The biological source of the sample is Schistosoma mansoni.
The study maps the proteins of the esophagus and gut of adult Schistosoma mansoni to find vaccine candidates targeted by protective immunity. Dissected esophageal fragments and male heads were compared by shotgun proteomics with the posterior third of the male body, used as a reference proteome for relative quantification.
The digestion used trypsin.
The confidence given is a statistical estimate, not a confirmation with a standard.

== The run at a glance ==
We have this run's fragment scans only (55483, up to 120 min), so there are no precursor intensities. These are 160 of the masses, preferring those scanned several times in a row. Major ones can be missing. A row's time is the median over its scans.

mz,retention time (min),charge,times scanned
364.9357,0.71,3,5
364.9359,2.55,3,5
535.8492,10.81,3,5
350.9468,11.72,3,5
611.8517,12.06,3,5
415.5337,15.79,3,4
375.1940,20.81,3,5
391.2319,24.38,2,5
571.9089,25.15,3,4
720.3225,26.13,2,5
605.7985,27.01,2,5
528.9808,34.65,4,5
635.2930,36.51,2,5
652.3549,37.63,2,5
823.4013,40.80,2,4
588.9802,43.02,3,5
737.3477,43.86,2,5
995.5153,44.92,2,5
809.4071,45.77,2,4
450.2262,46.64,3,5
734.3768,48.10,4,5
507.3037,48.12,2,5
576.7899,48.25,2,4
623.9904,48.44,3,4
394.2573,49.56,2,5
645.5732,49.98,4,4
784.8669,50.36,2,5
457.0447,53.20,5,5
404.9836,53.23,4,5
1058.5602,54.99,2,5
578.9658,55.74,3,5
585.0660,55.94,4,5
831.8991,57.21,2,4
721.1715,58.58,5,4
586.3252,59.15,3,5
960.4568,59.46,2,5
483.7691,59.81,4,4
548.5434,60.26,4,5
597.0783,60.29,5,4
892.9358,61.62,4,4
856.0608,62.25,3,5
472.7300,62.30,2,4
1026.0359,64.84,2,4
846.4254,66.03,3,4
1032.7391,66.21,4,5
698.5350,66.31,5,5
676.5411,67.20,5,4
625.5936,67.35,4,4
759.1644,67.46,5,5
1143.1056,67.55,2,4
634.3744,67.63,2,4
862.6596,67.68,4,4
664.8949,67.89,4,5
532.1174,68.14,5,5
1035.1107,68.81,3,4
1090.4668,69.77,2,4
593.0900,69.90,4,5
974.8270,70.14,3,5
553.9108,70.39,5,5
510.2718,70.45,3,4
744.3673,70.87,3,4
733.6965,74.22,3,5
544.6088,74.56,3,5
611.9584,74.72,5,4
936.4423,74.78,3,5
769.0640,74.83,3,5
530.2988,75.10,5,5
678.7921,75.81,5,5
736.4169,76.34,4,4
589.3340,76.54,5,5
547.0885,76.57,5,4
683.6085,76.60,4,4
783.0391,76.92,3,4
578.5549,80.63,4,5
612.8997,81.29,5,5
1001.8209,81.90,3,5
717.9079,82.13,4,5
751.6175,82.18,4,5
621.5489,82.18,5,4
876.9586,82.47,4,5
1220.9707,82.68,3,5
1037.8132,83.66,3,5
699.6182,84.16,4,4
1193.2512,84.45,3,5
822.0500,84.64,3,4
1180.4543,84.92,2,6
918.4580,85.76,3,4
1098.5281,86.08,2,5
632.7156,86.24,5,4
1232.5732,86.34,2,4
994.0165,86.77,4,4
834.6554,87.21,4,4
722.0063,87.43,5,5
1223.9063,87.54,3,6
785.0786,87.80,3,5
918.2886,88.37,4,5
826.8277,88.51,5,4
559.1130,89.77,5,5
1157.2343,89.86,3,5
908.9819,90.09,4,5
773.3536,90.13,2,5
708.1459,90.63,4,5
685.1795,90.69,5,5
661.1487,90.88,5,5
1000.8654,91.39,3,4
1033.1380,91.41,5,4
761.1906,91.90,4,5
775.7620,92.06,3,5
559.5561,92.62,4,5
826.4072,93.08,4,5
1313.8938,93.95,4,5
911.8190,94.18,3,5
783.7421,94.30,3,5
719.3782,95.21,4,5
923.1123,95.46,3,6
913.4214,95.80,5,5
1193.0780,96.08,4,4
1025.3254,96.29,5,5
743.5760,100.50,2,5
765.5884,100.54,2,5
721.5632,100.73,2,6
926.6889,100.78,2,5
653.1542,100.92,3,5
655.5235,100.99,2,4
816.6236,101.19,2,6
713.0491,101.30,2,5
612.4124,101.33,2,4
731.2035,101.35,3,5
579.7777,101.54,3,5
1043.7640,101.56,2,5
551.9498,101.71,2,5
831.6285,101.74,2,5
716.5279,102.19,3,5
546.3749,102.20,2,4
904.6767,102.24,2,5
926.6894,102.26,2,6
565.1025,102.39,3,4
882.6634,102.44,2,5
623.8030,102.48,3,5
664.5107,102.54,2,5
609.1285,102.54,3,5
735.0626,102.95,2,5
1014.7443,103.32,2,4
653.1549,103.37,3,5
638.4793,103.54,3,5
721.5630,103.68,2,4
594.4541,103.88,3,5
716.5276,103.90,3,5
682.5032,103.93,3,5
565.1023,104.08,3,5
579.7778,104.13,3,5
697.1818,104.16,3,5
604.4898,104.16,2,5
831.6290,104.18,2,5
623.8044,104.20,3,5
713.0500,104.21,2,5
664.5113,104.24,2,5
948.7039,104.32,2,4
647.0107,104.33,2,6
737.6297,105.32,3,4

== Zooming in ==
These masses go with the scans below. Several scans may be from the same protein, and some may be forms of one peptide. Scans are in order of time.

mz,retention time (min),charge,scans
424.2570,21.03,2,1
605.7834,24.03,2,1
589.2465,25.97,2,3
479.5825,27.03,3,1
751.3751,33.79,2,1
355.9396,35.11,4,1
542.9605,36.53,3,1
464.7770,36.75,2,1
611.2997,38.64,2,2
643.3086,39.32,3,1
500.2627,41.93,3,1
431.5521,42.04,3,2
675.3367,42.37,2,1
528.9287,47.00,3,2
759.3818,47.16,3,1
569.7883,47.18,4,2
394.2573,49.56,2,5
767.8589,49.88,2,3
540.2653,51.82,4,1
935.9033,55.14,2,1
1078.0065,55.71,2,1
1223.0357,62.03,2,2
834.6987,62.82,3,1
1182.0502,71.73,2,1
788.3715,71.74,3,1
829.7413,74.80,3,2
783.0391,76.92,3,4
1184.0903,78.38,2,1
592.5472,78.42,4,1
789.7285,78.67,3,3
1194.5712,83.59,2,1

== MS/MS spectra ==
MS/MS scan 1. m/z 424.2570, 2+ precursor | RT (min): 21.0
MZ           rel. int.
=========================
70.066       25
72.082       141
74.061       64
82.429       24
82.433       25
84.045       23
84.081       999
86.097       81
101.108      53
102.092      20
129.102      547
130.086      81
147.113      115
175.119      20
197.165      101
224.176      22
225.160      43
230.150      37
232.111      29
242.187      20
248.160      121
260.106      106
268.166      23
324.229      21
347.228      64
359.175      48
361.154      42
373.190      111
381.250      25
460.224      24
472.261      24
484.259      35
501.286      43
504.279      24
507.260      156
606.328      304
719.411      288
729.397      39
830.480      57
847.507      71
Hits:
1. KLVC[Carbamidomethyl]VTK 99%
What each peak is: 84.081 Imm-K-NH3, 129.102 y1-H2O, 606.328 y5, 719.411 y6, 507.260 y4, 72.082 Imm-V, 248.160 y2, 147.113 y1, 373.190 internal-LVC[Carbamidomethyl], 130.086 y1-NH3, 86.097 Imm-L/I, 847.507 precursor, 74.061 Imm-T, 347.228 y3, 101.108 a1, 359.175 internal-VC[Carbamidomethyl]V, 501.286 b4, 225.160 b2-NH3, 361.154 internal-C[Carbamidomethyl]VT, 230.150 y2-H2O, 484.259 b4-NH3, 460.224 internal-VC[Carbamidomethyl]VT, 472.261 internal-LVC[Carbamidomethyl]V, 224.176 b2-H2O, 324.229 b3-NH3, 242.187 b2

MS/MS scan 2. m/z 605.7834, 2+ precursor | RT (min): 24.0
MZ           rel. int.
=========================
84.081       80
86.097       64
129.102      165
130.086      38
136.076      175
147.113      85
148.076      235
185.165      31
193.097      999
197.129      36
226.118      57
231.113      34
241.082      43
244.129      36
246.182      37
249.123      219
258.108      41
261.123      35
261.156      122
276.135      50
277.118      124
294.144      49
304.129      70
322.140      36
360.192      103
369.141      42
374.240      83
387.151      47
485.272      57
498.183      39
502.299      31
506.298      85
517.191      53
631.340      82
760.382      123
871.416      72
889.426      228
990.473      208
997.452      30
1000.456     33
Hits:
1. [Carbamidomethyl]-YTEEEQLNK 85%
What each peak is: 193.097 a1, 889.426 y7, 990.473 y8, 136.076 Imm-Y, 129.102 y1-H2O, 760.382 y6, 261.156 y2, 147.113 y1, 374.240 y3, 631.340 y5, 84.081 Imm-K-NH3, 871.416 y7-H2O, 304.129 b2-H2O, 86.097 Imm-L/I, 485.272 y4-NH3, 294.144 a2, 387.151 internal-EEQ, 369.141 internal-EEQ-H2O, 258.108 internal-EQ, 130.086 y1-NH3, 322.140 b2, 244.129 y2-NH3, 502.299 y4

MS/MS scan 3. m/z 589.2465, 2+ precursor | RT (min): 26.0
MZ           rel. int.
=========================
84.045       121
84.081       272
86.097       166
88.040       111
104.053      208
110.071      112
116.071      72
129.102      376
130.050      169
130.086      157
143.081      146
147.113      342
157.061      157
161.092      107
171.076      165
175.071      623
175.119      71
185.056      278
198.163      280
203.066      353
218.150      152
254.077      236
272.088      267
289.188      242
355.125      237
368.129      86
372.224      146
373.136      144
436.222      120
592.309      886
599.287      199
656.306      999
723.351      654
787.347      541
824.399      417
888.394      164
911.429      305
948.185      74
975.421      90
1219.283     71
Hits:
1. DSSTMGYM[Oxidation]AAK 99%
What each peak is: 656.306 y6, 592.309 y6-CH4SO, 723.351 y7-CH4SO, 175.071 a2, 787.347 y7, 824.399 y8-CH4SO, 129.102 y1-H2O, 203.066 b2, 147.113 y1, 911.429 y9-CH4SO, 185.056 b2-H2O, 84.081 Imm-K-NH3, 272.088 b3-H2O, 289.188 y3, 104.053 Imm-M, 599.287 y5, 888.394 y8, 130.086 y1-NH3, 218.150 y2, 143.081 internal-AA, 372.224 y4-CH4SO, 373.136 b4-H2O, 436.222 y4, 88.040 a1, 975.421 y9, 368.129 internal-GYM[Oxidation]

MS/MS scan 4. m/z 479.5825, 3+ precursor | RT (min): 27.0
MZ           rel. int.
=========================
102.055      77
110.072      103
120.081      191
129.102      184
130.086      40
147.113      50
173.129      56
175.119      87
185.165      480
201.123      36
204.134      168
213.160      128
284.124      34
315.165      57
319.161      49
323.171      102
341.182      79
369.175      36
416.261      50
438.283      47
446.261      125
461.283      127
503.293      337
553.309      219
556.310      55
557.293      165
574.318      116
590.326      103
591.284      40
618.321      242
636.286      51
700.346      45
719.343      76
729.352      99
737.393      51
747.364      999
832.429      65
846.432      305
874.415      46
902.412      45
Hits:
1. RAPIDM[Oxidation]FEGTRK 99%
What each peak is: 553.309 b5, 120.081 Imm-F, 129.102 y1-H2O, 461.283 y4, 590.326 y5, 102.055 Imm-E, 737.393 y6, 147.113 y1, 438.283 b4, 700.346 b6, 130.086 y1-NH3

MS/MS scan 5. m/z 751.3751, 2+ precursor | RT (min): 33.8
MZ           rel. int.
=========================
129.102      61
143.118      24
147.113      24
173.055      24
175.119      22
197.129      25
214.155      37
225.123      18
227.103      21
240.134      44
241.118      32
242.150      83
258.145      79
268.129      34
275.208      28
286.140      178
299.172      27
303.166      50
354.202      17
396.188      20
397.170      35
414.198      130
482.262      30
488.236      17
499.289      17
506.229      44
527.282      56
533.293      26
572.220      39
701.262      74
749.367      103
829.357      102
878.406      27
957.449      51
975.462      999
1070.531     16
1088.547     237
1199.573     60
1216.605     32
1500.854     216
Hits:
1. DGLQLPESEEEKK 99%
What each peak is: 975.462 y8, 1088.547 y9, 286.140 b3, 414.198 b4, 749.367 y6, 242.150 internal-LQ, 258.145 a3, 701.262 internal-PESEEE, 129.102 y1-H2O, 1199.573 y10-NH3, 527.282 b5, 957.449 y8-H2O, 572.220 internal-PESEE, 214.155 internal-LQ-CO, 397.170 b4-NH3, 268.129 b3-H2O, 1216.605 y10, 275.208 y2, 878.406 y7, 299.172 internal-GLQ, 533.293 y4, 173.055 b2, 147.113 y1, 227.103 internal-PE, 396.188 b4-H2O, 488.236 y8++, 499.289 a5, 1070.531 y9-H2O

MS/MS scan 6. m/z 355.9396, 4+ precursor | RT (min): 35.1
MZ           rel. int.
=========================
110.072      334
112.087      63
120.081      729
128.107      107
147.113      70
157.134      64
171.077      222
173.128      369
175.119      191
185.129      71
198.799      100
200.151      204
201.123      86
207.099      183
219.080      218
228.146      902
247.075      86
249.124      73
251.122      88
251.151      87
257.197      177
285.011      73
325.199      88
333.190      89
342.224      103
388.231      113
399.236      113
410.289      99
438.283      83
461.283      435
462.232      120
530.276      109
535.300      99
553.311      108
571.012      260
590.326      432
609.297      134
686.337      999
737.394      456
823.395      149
Relative to scan 4, the neutral mass is about 16.00 Da lighter. Shared peaks include that scan's b4, b5, y1, y4, y5 and y6.
Hits:
1. RAPIDMFEGTRK 99%
What each peak is: 228.146 b2, 120.081 Imm-F, 737.394 y6, 461.283 y4, 590.326 y5, 219.080 internal-DM-CO, 200.151 a2, 553.311 b5, 410.289 a4, 535.300 b5-H2O, 325.199 b3, 247.075 internal-DM, 438.283 b4, 147.113 y1, 112.087 Imm-R-NH3

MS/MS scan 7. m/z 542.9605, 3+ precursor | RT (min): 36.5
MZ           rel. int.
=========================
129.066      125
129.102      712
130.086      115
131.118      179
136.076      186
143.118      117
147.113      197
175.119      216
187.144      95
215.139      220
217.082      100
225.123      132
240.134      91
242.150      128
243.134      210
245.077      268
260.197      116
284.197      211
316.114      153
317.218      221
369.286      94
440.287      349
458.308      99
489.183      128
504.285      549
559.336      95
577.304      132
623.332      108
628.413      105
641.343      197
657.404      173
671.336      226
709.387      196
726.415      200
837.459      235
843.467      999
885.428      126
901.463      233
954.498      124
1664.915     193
Hits:
1. KQLELNPYHPM[Oxidation]IK 90%
What each peak is: 129.102 y1-H2O, 504.285 y4, 440.287 y4-CH4SO, 837.459 y7-CH4SO, 901.463 y7, 726.415 b6, 147.113 y1, 641.343 y5, 709.387 b6-NH3, 136.076 Imm-Y, 260.197 y2, 130.086 y1-NH3, 240.134 b2-NH3

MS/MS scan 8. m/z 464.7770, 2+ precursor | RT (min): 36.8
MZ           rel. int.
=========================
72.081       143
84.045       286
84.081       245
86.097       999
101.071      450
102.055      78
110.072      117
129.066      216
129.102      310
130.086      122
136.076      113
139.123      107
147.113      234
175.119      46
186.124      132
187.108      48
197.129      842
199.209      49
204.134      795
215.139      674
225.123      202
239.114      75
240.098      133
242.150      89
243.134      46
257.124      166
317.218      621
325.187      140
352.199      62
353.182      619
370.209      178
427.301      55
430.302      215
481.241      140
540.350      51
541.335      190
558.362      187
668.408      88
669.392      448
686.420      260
Hits:
1. EIQQILGK 99%
What each peak is: 86.097 Imm-L/I, 204.134 y2, 215.139 a2, 317.218 y3, 353.182 b3-H2O, 101.071 Imm-Q, 669.392 y6-NH3, 129.102 y1-H2O, 84.045 Imm-E-H2O, 686.420 y6, 84.081 Imm-K-NH3, 147.113 y1, 430.302 y4, 225.123 b2-H2O, 541.335 y5-NH3, 558.362 y5, 370.209 internal-IQQ, 257.124 internal-QQ, 481.241 b4-H2O, 186.124 y2-H2O, 130.086 y1-NH3, 242.150 internal-IQ, 102.055 a1, 187.108 y2-NH3, 243.134 b2

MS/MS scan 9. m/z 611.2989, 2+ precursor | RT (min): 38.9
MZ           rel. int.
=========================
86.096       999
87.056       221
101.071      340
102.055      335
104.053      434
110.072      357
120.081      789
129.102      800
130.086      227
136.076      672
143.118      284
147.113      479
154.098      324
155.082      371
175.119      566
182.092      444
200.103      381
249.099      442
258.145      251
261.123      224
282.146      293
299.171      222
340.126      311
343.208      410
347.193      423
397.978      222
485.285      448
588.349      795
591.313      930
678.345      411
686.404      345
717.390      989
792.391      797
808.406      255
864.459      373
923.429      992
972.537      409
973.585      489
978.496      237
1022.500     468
Hits:
1. QAVMNSPFAEK 99%
What each peak is: 923.429 y8, 591.313 y5, 129.102 y1-H2O, 792.391 y7, 120.081 Imm-F, 147.113 y1, 1022.500 y9, 182.092 b2-H2O, 104.053 Imm-M, 347.193 y3, 678.345 y6, 200.103 b2, 101.071 a1, 102.055 Imm-E, 282.146 b3-NH3, 258.145 y2-H2O, 130.086 y1-NH3, 299.171 b3, 87.056 Imm-N

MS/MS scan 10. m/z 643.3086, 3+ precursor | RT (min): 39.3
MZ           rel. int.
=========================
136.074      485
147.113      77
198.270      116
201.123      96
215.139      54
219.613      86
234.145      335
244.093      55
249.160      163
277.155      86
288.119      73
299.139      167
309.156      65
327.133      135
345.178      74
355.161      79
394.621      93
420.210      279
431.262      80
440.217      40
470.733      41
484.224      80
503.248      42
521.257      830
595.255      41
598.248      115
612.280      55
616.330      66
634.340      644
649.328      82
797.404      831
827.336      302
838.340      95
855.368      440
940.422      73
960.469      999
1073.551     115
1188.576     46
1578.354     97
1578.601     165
Hits:
1. M[Oxidation]KPE[Dehydrated]QQDIYYITGESK 60%
2. MKP[Oxidation]E[Dehydrated]QQDIYYITGESK 25%
Positional isomers that this scan does not fully resolve.
What each peak is for the first candidate: 960.469 y8, 797.404 y7, 521.257 y5, 634.340 y6, 136.074 Imm-Y, 855.368 b7, 234.145 y2, 420.210 y4, 299.139 internal-YY-CO, 249.160 internal-IY-CO, 327.133 internal-YY, 1073.551 y9, 838.340 b7-NH3, 277.155 internal-IY, 484.224 b4, 147.113 y1, 345.178 y3-H2O, 288.119 internal-TGE, 616.330 y6-H2O, 244.093 internal-QD, 612.280 b5, 215.139 internal-IT, 1188.576 y10, 503.248 y5-H2O, 595.255 b5-NH3, 440.217 internal-IYY

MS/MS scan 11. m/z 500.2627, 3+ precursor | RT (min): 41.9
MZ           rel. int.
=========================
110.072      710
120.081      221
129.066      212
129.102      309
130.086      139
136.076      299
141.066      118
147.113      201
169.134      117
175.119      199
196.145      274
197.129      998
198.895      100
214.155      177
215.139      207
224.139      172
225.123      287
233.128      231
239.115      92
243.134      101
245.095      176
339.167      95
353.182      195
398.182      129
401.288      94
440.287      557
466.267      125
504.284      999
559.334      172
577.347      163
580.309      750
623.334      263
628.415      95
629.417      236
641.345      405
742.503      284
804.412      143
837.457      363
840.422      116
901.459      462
Relative to scan 7, this peptide measures about 128.09 Da lighter. Recurring here: scan 7's y1, y4, y5 and y7.
Hits:
1. QLELNPYHPM[Oxidation]IK 90%
What each peak is: 504.284 y4, 580.309 b5-H2O, 110.072 Imm-H, 440.287 y4-CH4SO, 901.459 y7, 641.345 y5, 837.457 y7-CH4SO, 129.102 y1-H2O, 136.076 Imm-Y, 225.123 b2-NH3, 215.139 internal-LE-CO, 147.113 y1, 353.182 b3-H2O, 214.155 a2, 245.095 internal-PM[Oxidation], 224.139 b2-H2O, 577.347 y5-CH4SO, 804.412 y6, 130.086 y1-NH3, 398.182 internal-PYH, 466.267 b4-H2O, 840.422 b7-H2O, 243.134 internal-LE

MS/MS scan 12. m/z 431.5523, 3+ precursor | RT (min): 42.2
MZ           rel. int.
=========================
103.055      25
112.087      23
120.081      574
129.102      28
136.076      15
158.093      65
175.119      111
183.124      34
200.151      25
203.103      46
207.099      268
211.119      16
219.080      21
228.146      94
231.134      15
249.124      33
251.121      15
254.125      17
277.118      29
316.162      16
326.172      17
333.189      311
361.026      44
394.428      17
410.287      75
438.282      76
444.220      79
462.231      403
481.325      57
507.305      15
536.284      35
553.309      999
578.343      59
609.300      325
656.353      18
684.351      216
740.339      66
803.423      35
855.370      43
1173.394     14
Compared with scan 6, this peptide measures about 128.09 Da lighter. Shared peaks include scan 6's b2, b4 and b5. Shifted by that mass: that scan's y4 to 333.189 (y3 here), y5 to 462.231 (y4 here), y6 to 609.300 (y5 here).
Hits:
1. RAPIDMFEGTR 99%
What each peak is: 553.309 b5, 120.081 Imm-F, 462.231 y4, 609.300 y5, 333.189 y3, 684.351 b6, 175.119 y1, 228.146 b2, 444.220 y4-H2O, 438.282 b4, 410.287 a4, 740.339 y6, 158.093 y1-NH3, 855.370 y7, 536.284 b5-NH3, 249.124 internal-FE-CO, 277.118 internal-FE, 200.151 a2, 112.087 Imm-R-NH3, 656.353 a6, 326.172 internal-PID, 316.162 y3-NH3, 211.119 b2-NH3

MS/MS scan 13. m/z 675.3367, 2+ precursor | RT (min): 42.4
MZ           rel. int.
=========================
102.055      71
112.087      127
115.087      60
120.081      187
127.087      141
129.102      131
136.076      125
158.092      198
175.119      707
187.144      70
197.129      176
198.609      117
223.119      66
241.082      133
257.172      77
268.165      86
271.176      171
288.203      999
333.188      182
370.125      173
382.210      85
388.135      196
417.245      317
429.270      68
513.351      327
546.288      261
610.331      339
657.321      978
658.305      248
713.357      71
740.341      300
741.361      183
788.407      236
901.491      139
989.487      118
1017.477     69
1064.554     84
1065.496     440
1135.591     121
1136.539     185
Relative to scan 12, the neutral mass is about 57.02 Da heavier. Recurring here: that scan's y1, y3 and y6. Moved by the same mass: scan 12's b5 to 610.331, b6 to 741.361.
Hits:
1. [Carbamidomethyl]-RAPIDMFEGTR 90%
What each peak is: 175.119 y1, 1065.496 y9, 610.331 b5, 740.341 y6, 158.092 y1-NH3, 120.081 Imm-F, 1136.539 y10, 741.361 b6, 333.188 y3, 112.087 Imm-R-NH3, 989.487 a8, 257.172 a2, 102.055 Imm-E, 1017.477 b8

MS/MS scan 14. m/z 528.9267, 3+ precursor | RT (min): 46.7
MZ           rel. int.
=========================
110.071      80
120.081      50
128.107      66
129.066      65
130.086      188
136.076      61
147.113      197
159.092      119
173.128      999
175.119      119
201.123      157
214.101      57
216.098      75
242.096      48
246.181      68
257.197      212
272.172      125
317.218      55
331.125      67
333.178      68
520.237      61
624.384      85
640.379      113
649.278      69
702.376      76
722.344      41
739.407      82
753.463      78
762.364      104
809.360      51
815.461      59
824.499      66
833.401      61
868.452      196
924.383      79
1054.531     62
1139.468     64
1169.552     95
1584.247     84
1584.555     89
Hits:
1. SLTNDWEDH[Carbamidomethyl]LAVK 75%
What each peak is: 173.128 a2, 147.113 y1, 868.452 y7, 130.086 y1-NH3, 201.123 b2, 159.092 Imm-W, 1169.552 y9, 624.384 y5, 739.407 y6, 110.071 Imm-H, 216.098 internal-TN, 246.181 y2, 331.125 internal-TND, 1054.531 y8, 317.218 y3

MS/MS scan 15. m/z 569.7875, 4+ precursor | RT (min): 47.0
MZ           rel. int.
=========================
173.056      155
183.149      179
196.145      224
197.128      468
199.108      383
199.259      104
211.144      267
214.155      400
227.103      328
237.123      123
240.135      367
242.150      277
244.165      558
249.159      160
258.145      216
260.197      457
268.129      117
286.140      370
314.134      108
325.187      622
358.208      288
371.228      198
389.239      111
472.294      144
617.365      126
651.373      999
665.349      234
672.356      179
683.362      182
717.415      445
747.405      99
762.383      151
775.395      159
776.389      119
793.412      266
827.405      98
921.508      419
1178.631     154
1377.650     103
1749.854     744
Compared with scan 5, the neutral mass is about 774.39 Da heavier. Shared peaks include scan 5's b2 and b3. Moved by the same mass: that scan's y1 to 921.508 (y7 here), y8 to 1749.854 (y14 here).
Hits:
1. DGLQLPESEEEKKQFEELK 99%
What each peak is: 1749.854 y14, 260.197 y2, 921.508 y7, 286.140 b3, 793.412 y6, 665.349 y5, 258.145 a3, 371.228 y3-H2O, 775.395 y6-H2O, 173.056 b2, 1178.631 y9, 762.383 y12++, 776.389 y6-NH3, 268.129 b3-H2O, 389.239 y3, 314.134 internal-PES

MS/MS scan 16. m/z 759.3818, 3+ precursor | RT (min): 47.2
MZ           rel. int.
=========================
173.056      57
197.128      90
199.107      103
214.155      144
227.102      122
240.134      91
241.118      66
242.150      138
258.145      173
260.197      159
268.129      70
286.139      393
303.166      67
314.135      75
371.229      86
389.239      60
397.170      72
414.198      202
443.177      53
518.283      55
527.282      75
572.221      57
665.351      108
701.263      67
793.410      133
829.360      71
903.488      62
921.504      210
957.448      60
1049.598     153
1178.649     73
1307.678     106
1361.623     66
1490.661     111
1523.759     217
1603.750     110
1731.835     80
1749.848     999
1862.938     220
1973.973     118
The same neutral mass as scan 15, at another charge and at about the same time. Recurring here: that scan's b3, y2, y3, y5, y6, y7, y9 and y14.
Hits:
1. DGLQLPESEEEKKQFEELK 99%
What each peak is: 1749.848 y14, 286.139 b3, 1862.938 y15, 1523.759 y12, 921.504 y7, 414.198 b4, 258.145 a3, 260.197 y2, 1049.598 y8, 214.155 internal-LQ-CO, 242.150 internal-LQ, 793.410 y6, 227.102 internal-PE, 1973.973 y16-NH3, 665.351 y5, 1307.678 y10, 199.107 internal-PE-CO, 371.229 y3-H2O, 1731.835 y14-H2O, 314.135 internal-PES, 527.282 b5, 1178.649 y9, 397.170 b4-NH3, 268.129 b3-H2O, 701.263 internal-PESEEE, 903.488 y7-H2O, 389.239 y3, 173.056 b2, 572.221 internal-PESEE, 518.283 y4, 443.177 internal-PESE

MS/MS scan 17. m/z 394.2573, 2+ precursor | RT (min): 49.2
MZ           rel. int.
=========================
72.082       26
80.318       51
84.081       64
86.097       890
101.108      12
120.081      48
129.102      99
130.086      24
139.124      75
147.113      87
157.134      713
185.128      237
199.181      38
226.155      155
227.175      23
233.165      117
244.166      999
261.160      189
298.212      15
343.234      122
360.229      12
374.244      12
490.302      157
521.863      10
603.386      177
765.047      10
Hits:
1. ALLFVPK 99%
What each peak is: 244.166 y2, 86.097 Imm-L/I, 157.134 a2, 185.128 b2, 261.160 internal-LF, 603.386 y5, 490.302 y4, 226.155 y2-H2O, 343.234 y3, 233.165 internal-LF-CO, 129.102 y1-H2O, 147.113 y1, 84.081 Imm-K-NH3, 120.081 Imm-F, 199.181 internal-LL-CO, 72.082 Imm-V, 130.086 y1-NH3, 227.175 internal-LL, 298.212 b3, 101.108 Imm-K, 374.244 internal-LLF, 360.229 internal-LFV

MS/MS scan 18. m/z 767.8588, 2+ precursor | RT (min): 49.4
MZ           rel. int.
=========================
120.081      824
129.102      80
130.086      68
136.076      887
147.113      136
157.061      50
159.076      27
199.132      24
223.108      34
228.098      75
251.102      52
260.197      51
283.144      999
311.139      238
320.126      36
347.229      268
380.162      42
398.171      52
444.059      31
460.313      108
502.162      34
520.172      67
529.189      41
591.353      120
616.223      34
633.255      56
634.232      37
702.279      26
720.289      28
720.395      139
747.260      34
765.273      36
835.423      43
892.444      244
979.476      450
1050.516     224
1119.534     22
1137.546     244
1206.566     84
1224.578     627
Hits:
1. FYSSASGDEMISLK 99%
What each peak is: 283.144 a2, 136.076 Imm-Y, 120.081 Imm-F, 1224.578 y12, 979.476 y9, 347.229 y3, 892.444 y8, 1137.546 y11, 311.139 b2, 1050.516 y10, 720.395 y6, 147.113 y1, 591.353 y5, 460.313 y4, 1206.566 y12-H2O, 129.102 y1-H2O, 130.086 y1-NH3, 398.171 b3, 251.102 internal-YS, 260.197 y2, 835.423 y7, 380.162 b3-H2O, 223.108 internal-YS-CO, 159.076 internal-SA, 1119.534 y11-H2O

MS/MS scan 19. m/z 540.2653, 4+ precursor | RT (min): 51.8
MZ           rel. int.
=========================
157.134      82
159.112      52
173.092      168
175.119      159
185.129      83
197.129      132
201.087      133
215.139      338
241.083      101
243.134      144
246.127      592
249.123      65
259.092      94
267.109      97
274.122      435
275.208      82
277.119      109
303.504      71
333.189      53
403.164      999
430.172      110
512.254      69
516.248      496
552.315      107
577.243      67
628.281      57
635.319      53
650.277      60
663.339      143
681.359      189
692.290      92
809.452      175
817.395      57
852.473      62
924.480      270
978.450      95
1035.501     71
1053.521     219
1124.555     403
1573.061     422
Hits:
1. C[Carbamidomethyl]IELFEEIAEDKENYKK 99%
What each peak is: 403.164 b3, 246.127 a2, 516.248 b4, 274.122 b2, 1124.555 y9, 215.139 internal-IE-CO, 924.480 y7, 1053.521 y8, 681.359 y5, 809.452 y6, 173.092 internal-AE-CO, 243.134 internal-IE, 663.339 y5-H2O, 201.087 internal-AE, 277.119 internal-FE, 552.315 y4, 241.083 internal-EE-H2O, 259.092 internal-EE, 185.129 internal-IA, 157.134 internal-IA-CO, 275.208 y2, 1035.501 y8-H2O, 249.123 internal-FE-CO

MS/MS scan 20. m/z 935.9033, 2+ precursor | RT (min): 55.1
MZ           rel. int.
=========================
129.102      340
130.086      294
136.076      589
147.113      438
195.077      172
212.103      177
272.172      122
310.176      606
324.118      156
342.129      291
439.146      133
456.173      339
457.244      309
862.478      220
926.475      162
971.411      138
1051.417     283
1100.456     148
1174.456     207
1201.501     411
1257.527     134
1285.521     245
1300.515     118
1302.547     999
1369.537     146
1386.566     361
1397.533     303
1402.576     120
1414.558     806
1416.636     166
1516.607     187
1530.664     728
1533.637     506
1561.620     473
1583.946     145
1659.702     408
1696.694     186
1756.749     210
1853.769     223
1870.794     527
Hits: not identified

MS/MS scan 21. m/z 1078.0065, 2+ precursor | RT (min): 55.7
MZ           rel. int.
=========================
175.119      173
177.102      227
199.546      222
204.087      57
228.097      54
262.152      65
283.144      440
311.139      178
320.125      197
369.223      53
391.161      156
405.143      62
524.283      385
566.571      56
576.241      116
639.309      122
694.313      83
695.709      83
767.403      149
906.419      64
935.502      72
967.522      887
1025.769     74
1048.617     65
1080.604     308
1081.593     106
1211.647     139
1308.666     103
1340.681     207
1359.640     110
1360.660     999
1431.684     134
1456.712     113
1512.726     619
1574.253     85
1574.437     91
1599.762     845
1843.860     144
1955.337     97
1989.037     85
Relative to scan 18, the neutral mass is about 620.30 Da heavier. Recurring here: that scan's b2. Moved by the same mass: that scan's y1 to 767.403 (y6 here), y3 to 967.522 (y8 here), y4 to 1080.604 (y9 here), y5 to 1211.647 (y10 here), y6 to 1340.681 (y11 here).
Hits:
1. FYSSASGDEMISLKDYVSR 99%
What each peak is: 967.522 y8, 1599.762 y14, 1512.726 y13, 283.144 a2, 524.283 y4, 1080.604 y9, 1340.681 y11, 311.139 b2, 175.119 y1, 767.403 y6, 1211.647 y10, 639.309 y5, 262.152 y2

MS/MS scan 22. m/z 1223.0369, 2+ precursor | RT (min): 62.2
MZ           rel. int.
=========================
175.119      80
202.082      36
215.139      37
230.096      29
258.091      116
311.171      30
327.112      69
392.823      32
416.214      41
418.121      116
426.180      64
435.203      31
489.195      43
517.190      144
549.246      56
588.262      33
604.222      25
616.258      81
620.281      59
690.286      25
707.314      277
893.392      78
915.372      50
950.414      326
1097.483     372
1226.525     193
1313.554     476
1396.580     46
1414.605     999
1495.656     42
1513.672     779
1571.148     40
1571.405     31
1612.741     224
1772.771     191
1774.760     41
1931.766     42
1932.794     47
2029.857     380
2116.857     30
Hits:
1. LTNSPC[Carbamidomethyl]C[Carbamidomethyl]VVTSEFGWSANMER 99%
What each peak is: 1414.605 y12, 1513.672 y13, 1313.554 y11, 2029.857 y17, 1097.483 y9, 950.414 y8, 707.314 y6, 1612.741 y14, 1226.525 y10, 1772.771 y15, 517.190 internal-PC[Carbamidomethyl]C[Carbamidomethyl]V, 418.121 internal-PC[Carbamidomethyl]C[Carbamidomethyl], 258.091 internal-PC[Carbamidomethyl], 616.258 internal-PC[Carbamidomethyl]C[Carbamidomethyl]VV, 175.119 y1, 893.392 y7, 620.281 y5, 549.246 y4, 915.372 b8-NH3, 1932.794 y16, 1495.656 b13, 416.214 b4, 215.139 b2, 202.082 internal-NS, 435.203 y3, 311.171 b3-H2O, 230.096 internal-PC[Carbamidomethyl]-CO, 690.286 y6-NH3

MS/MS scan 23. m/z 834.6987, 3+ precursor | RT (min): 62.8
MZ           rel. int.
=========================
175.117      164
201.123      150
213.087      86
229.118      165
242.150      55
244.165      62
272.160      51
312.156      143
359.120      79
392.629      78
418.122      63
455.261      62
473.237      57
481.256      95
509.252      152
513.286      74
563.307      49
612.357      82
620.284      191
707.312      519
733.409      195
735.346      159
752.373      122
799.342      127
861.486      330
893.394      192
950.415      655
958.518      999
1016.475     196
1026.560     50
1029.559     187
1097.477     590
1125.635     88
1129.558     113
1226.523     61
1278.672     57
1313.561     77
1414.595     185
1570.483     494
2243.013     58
Relative to scan 22, the neutral mass is about 57.02 Da heavier. Shared peaks include scan 22's y5, y6, y7, y8, y9, y10, y11 and y12. Shifted by that mass: that scan's b2 to 272.160, b4 to 473.237.
Hits:
1. [Carbamidomethyl]-LTNSPC[Carbamidomethyl]C[Carbamidomethyl]VVTSEFGWSANMER 70%
What each peak is: 950.415 y8, 1097.477 y9, 707.312 y6, 893.394 y7, 620.284 y5, 1414.595 y12, 175.117 y1, 1313.561 y11, 418.122 internal-PC[Carbamidomethyl]C[Carbamidomethyl], 244.165 a2, 1226.523 y10, 473.237 b4, 272.160 b2

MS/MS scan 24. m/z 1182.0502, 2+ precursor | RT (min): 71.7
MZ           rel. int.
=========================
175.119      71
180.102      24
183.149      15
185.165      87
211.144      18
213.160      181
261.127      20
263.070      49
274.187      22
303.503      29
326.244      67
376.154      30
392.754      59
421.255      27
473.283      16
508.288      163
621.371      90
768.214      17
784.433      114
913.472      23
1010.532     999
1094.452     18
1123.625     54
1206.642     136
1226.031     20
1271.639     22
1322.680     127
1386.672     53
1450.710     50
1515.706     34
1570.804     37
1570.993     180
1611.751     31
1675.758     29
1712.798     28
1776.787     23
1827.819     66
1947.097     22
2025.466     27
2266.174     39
Hits:
1. VLIM[Oxidation]DTC[Carbamidomethyl]EDM[Oxidation]IPEYLSFVR 99%
What each peak is: 1010.532 y8, 213.160 b2, 508.288 y4, 784.433 y6, 621.371 y5, 185.165 a2, 175.119 y1, 326.244 b3, 1123.625 y9, 263.070 internal-M[Oxidation]D, 376.154 internal-IM[Oxidation]D, 421.255 y3, 913.472 y7, 274.187 y2, 261.127 internal-IM[Oxidation], 211.144 internal-IP, 473.283 b4, 183.149 internal-IP-CO

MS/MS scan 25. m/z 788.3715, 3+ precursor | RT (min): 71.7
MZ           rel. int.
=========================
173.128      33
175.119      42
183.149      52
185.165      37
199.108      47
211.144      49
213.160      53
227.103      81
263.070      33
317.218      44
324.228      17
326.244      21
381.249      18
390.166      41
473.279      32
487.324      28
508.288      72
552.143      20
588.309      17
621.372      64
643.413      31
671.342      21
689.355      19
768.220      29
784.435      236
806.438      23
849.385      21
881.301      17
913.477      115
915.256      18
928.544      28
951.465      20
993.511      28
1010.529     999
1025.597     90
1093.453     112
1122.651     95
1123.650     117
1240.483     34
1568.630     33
Same neutral mass as scan 24, at another charge and at about the same time. The peaks in common include scan 24's b3, b4, y1, y4, y5, y6, y7 and y8.
Hits:
1. VLIM[Oxidation]DTC[Carbamidomethyl]EDM[Oxidation]IPEYLSFVR 99%
What each peak is: 1010.529 y8, 784.435 y6, 913.477 y7, 1093.453 b9, 227.103 internal-PE, 508.288 y4, 621.372 y5, 213.160 b2, 183.149 internal-IP-CO, 211.144 internal-IP, 199.108 internal-PE-CO, 175.119 y1, 390.166 internal-PEY, 185.165 a2, 1240.483 b10, 263.070 internal-M[Oxidation]D, 473.279 b4, 993.511 y8-NH3, 849.385 b7, 671.342 b6-H2O, 326.244 b3, 552.143 internal-C[Carbamidomethyl]EDM[Oxidation], 689.355 b6, 588.309 b5

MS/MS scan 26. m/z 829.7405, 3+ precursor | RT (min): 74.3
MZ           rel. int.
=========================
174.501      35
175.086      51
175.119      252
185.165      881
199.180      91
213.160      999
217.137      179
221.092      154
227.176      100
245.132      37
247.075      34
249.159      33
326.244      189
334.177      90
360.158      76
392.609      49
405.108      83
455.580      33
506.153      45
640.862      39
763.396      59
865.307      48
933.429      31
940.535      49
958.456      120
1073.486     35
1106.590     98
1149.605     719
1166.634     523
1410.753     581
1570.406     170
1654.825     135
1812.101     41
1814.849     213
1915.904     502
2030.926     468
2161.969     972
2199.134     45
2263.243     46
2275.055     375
Hits:
1. VLIMDTC[Carbamidomethyl]EDMIPEYLSFVRGV 99%
What each peak is: 213.160 b2, 2161.969 y18, 185.165 a2, 1149.605 y10-NH3, 1410.753 y12, 1166.634 y10, 1915.904 y16, 2030.926 y17, 2275.055 y19, 1814.849 y15, 326.244 b3, 217.137 internal-IM-CO, 1654.825 y14, 958.456 y16++, 227.176 internal-LI, 199.180 internal-LI-CO, 334.177 internal-SFV, 405.108 internal-C[Carbamidomethyl]ED, 360.158 internal-IMD, 763.396 y13++, 940.535 y8, 245.132 internal-IM, 247.075 internal-MD

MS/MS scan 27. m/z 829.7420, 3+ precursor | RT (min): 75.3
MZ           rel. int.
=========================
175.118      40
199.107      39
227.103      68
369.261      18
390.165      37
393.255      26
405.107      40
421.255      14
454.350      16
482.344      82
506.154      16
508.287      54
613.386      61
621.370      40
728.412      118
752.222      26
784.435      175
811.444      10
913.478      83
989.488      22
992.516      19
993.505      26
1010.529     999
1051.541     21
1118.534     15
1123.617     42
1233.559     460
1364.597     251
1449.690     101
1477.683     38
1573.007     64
Relative to scan 25, this peptide measures about 124.11 Da heavier. Shared peaks include that scan's y1, y4, y5, y6, y7 and y8. Shifted by that mass: scan 25's b10 to 1364.597 (b11 here).
Hits:
1. RVLIMDTC[Carbamidomethyl]EDMIPEYLSFVR 99%
What each peak is: 1010.529 y8, 1233.559 b10, 1364.597 b11, 784.435 y6, 728.412 b6, 1449.690 a12, 913.478 y7, 482.344 b4, 227.103 internal-PE, 613.386 b5, 508.287 y4, 1123.617 y9, 175.118 y1, 405.107 internal-C[Carbamidomethyl]ED, 621.370 y5, 199.107 internal-PE-CO, 1477.683 b12, 390.165 internal-PEY, 993.505 y8-NH3, 989.488 b8, 992.516 y8-H2O, 369.261 b3, 506.154 internal-DTC[Carbamidomethyl]E, 454.350 a4, 1118.534 b9, 421.255 y3, 811.444 b7-H2O

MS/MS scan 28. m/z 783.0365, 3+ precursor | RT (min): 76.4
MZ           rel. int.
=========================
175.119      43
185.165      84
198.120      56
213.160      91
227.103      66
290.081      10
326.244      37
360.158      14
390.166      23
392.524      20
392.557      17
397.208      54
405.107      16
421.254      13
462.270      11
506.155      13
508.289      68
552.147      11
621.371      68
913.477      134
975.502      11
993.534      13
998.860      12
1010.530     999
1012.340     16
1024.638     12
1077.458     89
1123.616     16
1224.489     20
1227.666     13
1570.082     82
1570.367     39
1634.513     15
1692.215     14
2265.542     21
Relative to scan 24, this peptide measures about 16.00 Da lighter. The peaks in common include that scan's b3, y1, y3, y4, y5, y7, y8 and y9.
Hits:
1. VLIMDTC[Carbamidomethyl]EDM[Oxidation]IPEYLSFVR 90%
2. VLIM[Oxidation]DTC[Carbamidomethyl]EDMIPEYLSFVR 5%
Positional isomers that this scan does not fully resolve.
What each peak is for the first candidate: 1010.530 y8, 913.477 y7, 213.160 b2, 1077.458 b9, 185.165 a2, 508.289 y4, 621.371 y5, 227.103 internal-PE, 175.119 y1, 326.244 b3, 390.166 internal-PEY, 1224.489 b10, 1123.616 y9, 405.107 internal-C[Carbamidomethyl]ED, 360.158 internal-IMD, 421.254 y3, 506.155 internal-DTC[Carbamidomethyl]E, 552.147 internal-C[Carbamidomethyl]EDM[Oxidation], 290.081 internal-C[Carbamidomethyl]E

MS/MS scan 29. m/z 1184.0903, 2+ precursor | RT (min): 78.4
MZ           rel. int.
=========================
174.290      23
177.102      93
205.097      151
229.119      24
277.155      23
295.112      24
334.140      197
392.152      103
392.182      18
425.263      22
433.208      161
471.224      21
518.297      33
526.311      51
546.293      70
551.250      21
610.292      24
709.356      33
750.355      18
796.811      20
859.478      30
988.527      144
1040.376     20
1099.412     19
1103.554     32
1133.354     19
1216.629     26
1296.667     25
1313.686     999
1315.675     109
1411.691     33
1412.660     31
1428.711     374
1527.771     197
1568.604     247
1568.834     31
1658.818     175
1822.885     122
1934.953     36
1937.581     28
Hits:
1. GFEVLYMVDPIDEYAVTHLR 99%
What each peak is: 1313.686 y11, 1428.711 y12, 334.140 b3, 1527.771 y13, 1658.818 y14, 433.208 b4, 205.097 b2, 988.527 y8, 177.102 a2, 546.293 b5, 526.311 y4, 1934.953 y16, 709.356 b6, 518.297 a5, 1411.691 y12-NH3, 1103.554 y9, 859.478 y7, 1216.629 y10, 1296.667 y11-NH3, 229.119 internal-EV, 295.112 internal-YM, 277.155 internal-LY, 425.263 y3

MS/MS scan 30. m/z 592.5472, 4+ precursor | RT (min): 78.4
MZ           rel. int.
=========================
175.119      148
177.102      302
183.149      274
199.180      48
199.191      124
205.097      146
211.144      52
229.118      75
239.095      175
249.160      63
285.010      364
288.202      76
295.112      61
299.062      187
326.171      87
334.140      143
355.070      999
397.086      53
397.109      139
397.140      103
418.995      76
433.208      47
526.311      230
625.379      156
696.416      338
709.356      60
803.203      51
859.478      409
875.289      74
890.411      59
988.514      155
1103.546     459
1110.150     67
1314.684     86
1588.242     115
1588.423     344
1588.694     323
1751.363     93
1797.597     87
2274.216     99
The same neutral mass as scan 29, at another charge and at about the same time. Shared peaks include scan 29's b2, b3, b4, b6, y4, y7, y8 and y9.
Hits:
1. GFEVLYMVDPIDEYAVTHLR 99%
What each peak is: 1103.546 y9, 859.478 y7, 696.416 y6, 177.102 a2, 526.311 y4, 625.379 y5, 988.514 y8, 175.119 y1, 205.097 b2, 334.140 b3, 326.171 internal-DPI, 288.202 y2, 709.356 b6, 433.208 b4

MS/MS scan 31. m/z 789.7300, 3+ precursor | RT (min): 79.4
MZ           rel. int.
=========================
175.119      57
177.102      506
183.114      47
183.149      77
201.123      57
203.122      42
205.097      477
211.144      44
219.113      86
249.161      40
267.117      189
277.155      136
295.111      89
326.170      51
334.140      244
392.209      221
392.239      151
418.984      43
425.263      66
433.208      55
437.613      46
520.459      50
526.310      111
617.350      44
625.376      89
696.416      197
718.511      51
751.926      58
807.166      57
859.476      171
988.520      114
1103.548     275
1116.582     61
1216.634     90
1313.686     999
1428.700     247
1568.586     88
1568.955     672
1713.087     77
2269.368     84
The same neutral mass as scan 29, in a different charge state. The peaks in common include that scan's y3, y4, y7, y8, y9, y10, y11 and y12.
Hits:
1. GFEVLYMVDPIDEYAVTHLR 99%
What each peak is: 1313.686 y11, 177.102 a2, 205.097 b2, 1103.548 y9, 1428.700 y12, 334.140 b3, 696.416 y6, 267.117 internal-YM-CO, 859.476 y7, 277.155 internal-LY, 988.520 y8, 526.310 y4, 1216.634 y10, 625.376 y5, 295.111 internal-YM, 183.149 internal-PI-CO, 425.263 y3, 175.119 y1, 201.123 internal-VT, 433.208 b4, 326.170 internal-DPI, 183.114 internal-VT-H2O, 211.144 internal-PI, 249.161 internal-LY-CO

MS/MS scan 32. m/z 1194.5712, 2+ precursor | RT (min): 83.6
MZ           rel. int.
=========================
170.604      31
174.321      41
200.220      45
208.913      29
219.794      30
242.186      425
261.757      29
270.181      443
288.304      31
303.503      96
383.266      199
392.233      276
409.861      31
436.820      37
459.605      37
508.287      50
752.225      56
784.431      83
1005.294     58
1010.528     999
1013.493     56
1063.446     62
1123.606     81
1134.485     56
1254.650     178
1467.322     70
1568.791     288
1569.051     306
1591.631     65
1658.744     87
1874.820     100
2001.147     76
Against scan 25, the neutral mass is about 25.04 Da heavier. Shared peaks include scan 25's y4, y6 and y8.
Hits:
1. [Carbamidomethyl]-VLIMDTC[Carbamidomethyl]EDMIPEYLSFVR 70%
What each peak is: 1010.528 y8, 270.181 b2, 242.186 a2, 383.266 b3, 1254.650 y10, 1874.820 y15, 1658.744 y13, 784.431 y6, 1123.606 y9, 1134.485 b9, 508.287 y4

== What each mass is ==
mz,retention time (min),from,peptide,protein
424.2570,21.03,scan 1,KLVC[Carbamidomethyl]VTK,Putative heat shock protein (A0A3Q0KHG3)
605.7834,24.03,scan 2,[Carbamidomethyl]-YTEEEQLNK,Putative heat shock protein (A0A3Q0KHG3)
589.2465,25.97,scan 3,DSSTMGYM[Oxidation]AAK,Putative heat shock protein (A0A3Q0KHG3)
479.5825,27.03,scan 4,RAPIDM[Oxidation]FEGTRK,Putative heat shock protein (A0A3Q0KHG3)
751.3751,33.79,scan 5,DGLQLPESEEEKK,Putative heat shock protein (A0A3Q0KHG3)
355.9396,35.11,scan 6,RAPIDMFEGTRK,Putative heat shock protein (A0A3Q0KHG3)
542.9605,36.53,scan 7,KQLELNPYHPM[Oxidation]IK,Putative heat shock protein (A0A3Q0KHG3)
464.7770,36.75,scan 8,EIQQILGK,Putative heat shock protein (A0A3Q0KHG3)
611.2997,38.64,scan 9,QAVMNSPFAEK,Putative heat shock protein (A0A3Q0KHG3)
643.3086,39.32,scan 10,M[Oxidation]KPE[Dehydrated]QQDIYYITGESK (site uncertain),Putative heat shock protein (A0A3Q0KHG3)
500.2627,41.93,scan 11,QLELNPYHPM[Oxidation]IK,Putative heat shock protein (A0A3Q0KHG3)
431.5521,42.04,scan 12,RAPIDMFEGTR,Putative heat shock protein (A0A3Q0KHG3)
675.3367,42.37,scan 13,[Carbamidomethyl]-RAPIDMFEGTR,Putative heat shock protein (A0A3Q0KHG3)
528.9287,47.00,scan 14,SLTNDWEDH[Carbamidomethyl]LAVK (uncertain),"Putative heat shock protein (A0A3Q0KHG3), if the peptide is right"
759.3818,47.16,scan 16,DGLQLPESEEEKKQFEELK,Putative heat shock protein (A0A3Q0KHG3)
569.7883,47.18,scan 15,DGLQLPESEEEKKQFEELK,Putative heat shock protein (A0A3Q0KHG3)
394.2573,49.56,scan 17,ALLFVPK,Putative heat shock protein (A0A3Q0KHG3)
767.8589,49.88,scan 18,FYSSASGDEMISLK,Putative heat shock protein (A0A3Q0KHG3)
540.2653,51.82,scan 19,C[Carbamidomethyl]IELFEEIAEDKENYKK,Putative heat shock protein (A0A3Q0KHG3)
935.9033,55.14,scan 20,not assigned,-
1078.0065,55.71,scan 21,FYSSASGDEMISLKDYVSR,Putative heat shock protein (A0A3Q0KHG3)
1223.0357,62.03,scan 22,LTNSPC[Carbamidomethyl]C[Carbamidomethyl]VVTSEFGWSANMER,Putative heat shock protein (A0A3Q0KHG3)
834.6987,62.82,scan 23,[Carbamidomethyl]-LTNSPC[Carbamidomethyl]C[Carbamidomethyl]VVTSEFGWSANMER (uncertain),"Putative heat shock protein (A0A3Q0KHG3), if the peptide is right"
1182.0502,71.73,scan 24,VLIM[Oxidation]DTC[Carbamidomethyl]EDM[Oxidation]IPEYLSFVR,Putative heat shock protein (A0A3Q0KHG3)
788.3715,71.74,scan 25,VLIM[Oxidation]DTC[Carbamidomethyl]EDM[Oxidation]IPEYLSFVR,Putative heat shock protein (A0A3Q0KHG3)
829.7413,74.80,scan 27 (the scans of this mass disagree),RVLIMDTC[Carbamidomethyl]EDMIPEYLSFVR,Putative heat shock protein (A0A3Q0KHG3)
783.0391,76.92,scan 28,VLIMDTC[Carbamidomethyl]EDM[Oxidation]IPEYLSFVR (site uncertain),Putative heat shock protein (A0A3Q0KHG3)
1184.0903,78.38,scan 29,GFEVLYMVDPIDEYAVTHLR,Putative heat shock protein (A0A3Q0KHG3)
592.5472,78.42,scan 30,GFEVLYMVDPIDEYAVTHLR,Putative heat shock protein (A0A3Q0KHG3)
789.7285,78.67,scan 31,GFEVLYMVDPIDEYAVTHLR,Putative heat shock protein (A0A3Q0KHG3)
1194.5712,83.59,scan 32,[Carbamidomethyl]-VLIMDTC[Carbamidomethyl]EDMIPEYLSFVR (uncertain),"Putative heat shock protein (A0A3Q0KHG3), if the peptide is right"

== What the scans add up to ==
- Scans 1, 2, 3, 4, 5, 6, 7, 8, 9, 10, 11, 12, 13, 15, 16, 17, 18, 19, 21, 22, 24, 25, 26, 27, 28, 29, 30 and 31: 21 peptides of Putative heat shock protein (A0A3Q0KHG3). These scans cover residues 270-278, 325-343, 354-375, 407-423, 452-497, 502-521, 527-552, 561-568, 579-599 and 608-631 of its 718 residues. Scans 14, 23 and 32 may belong here too.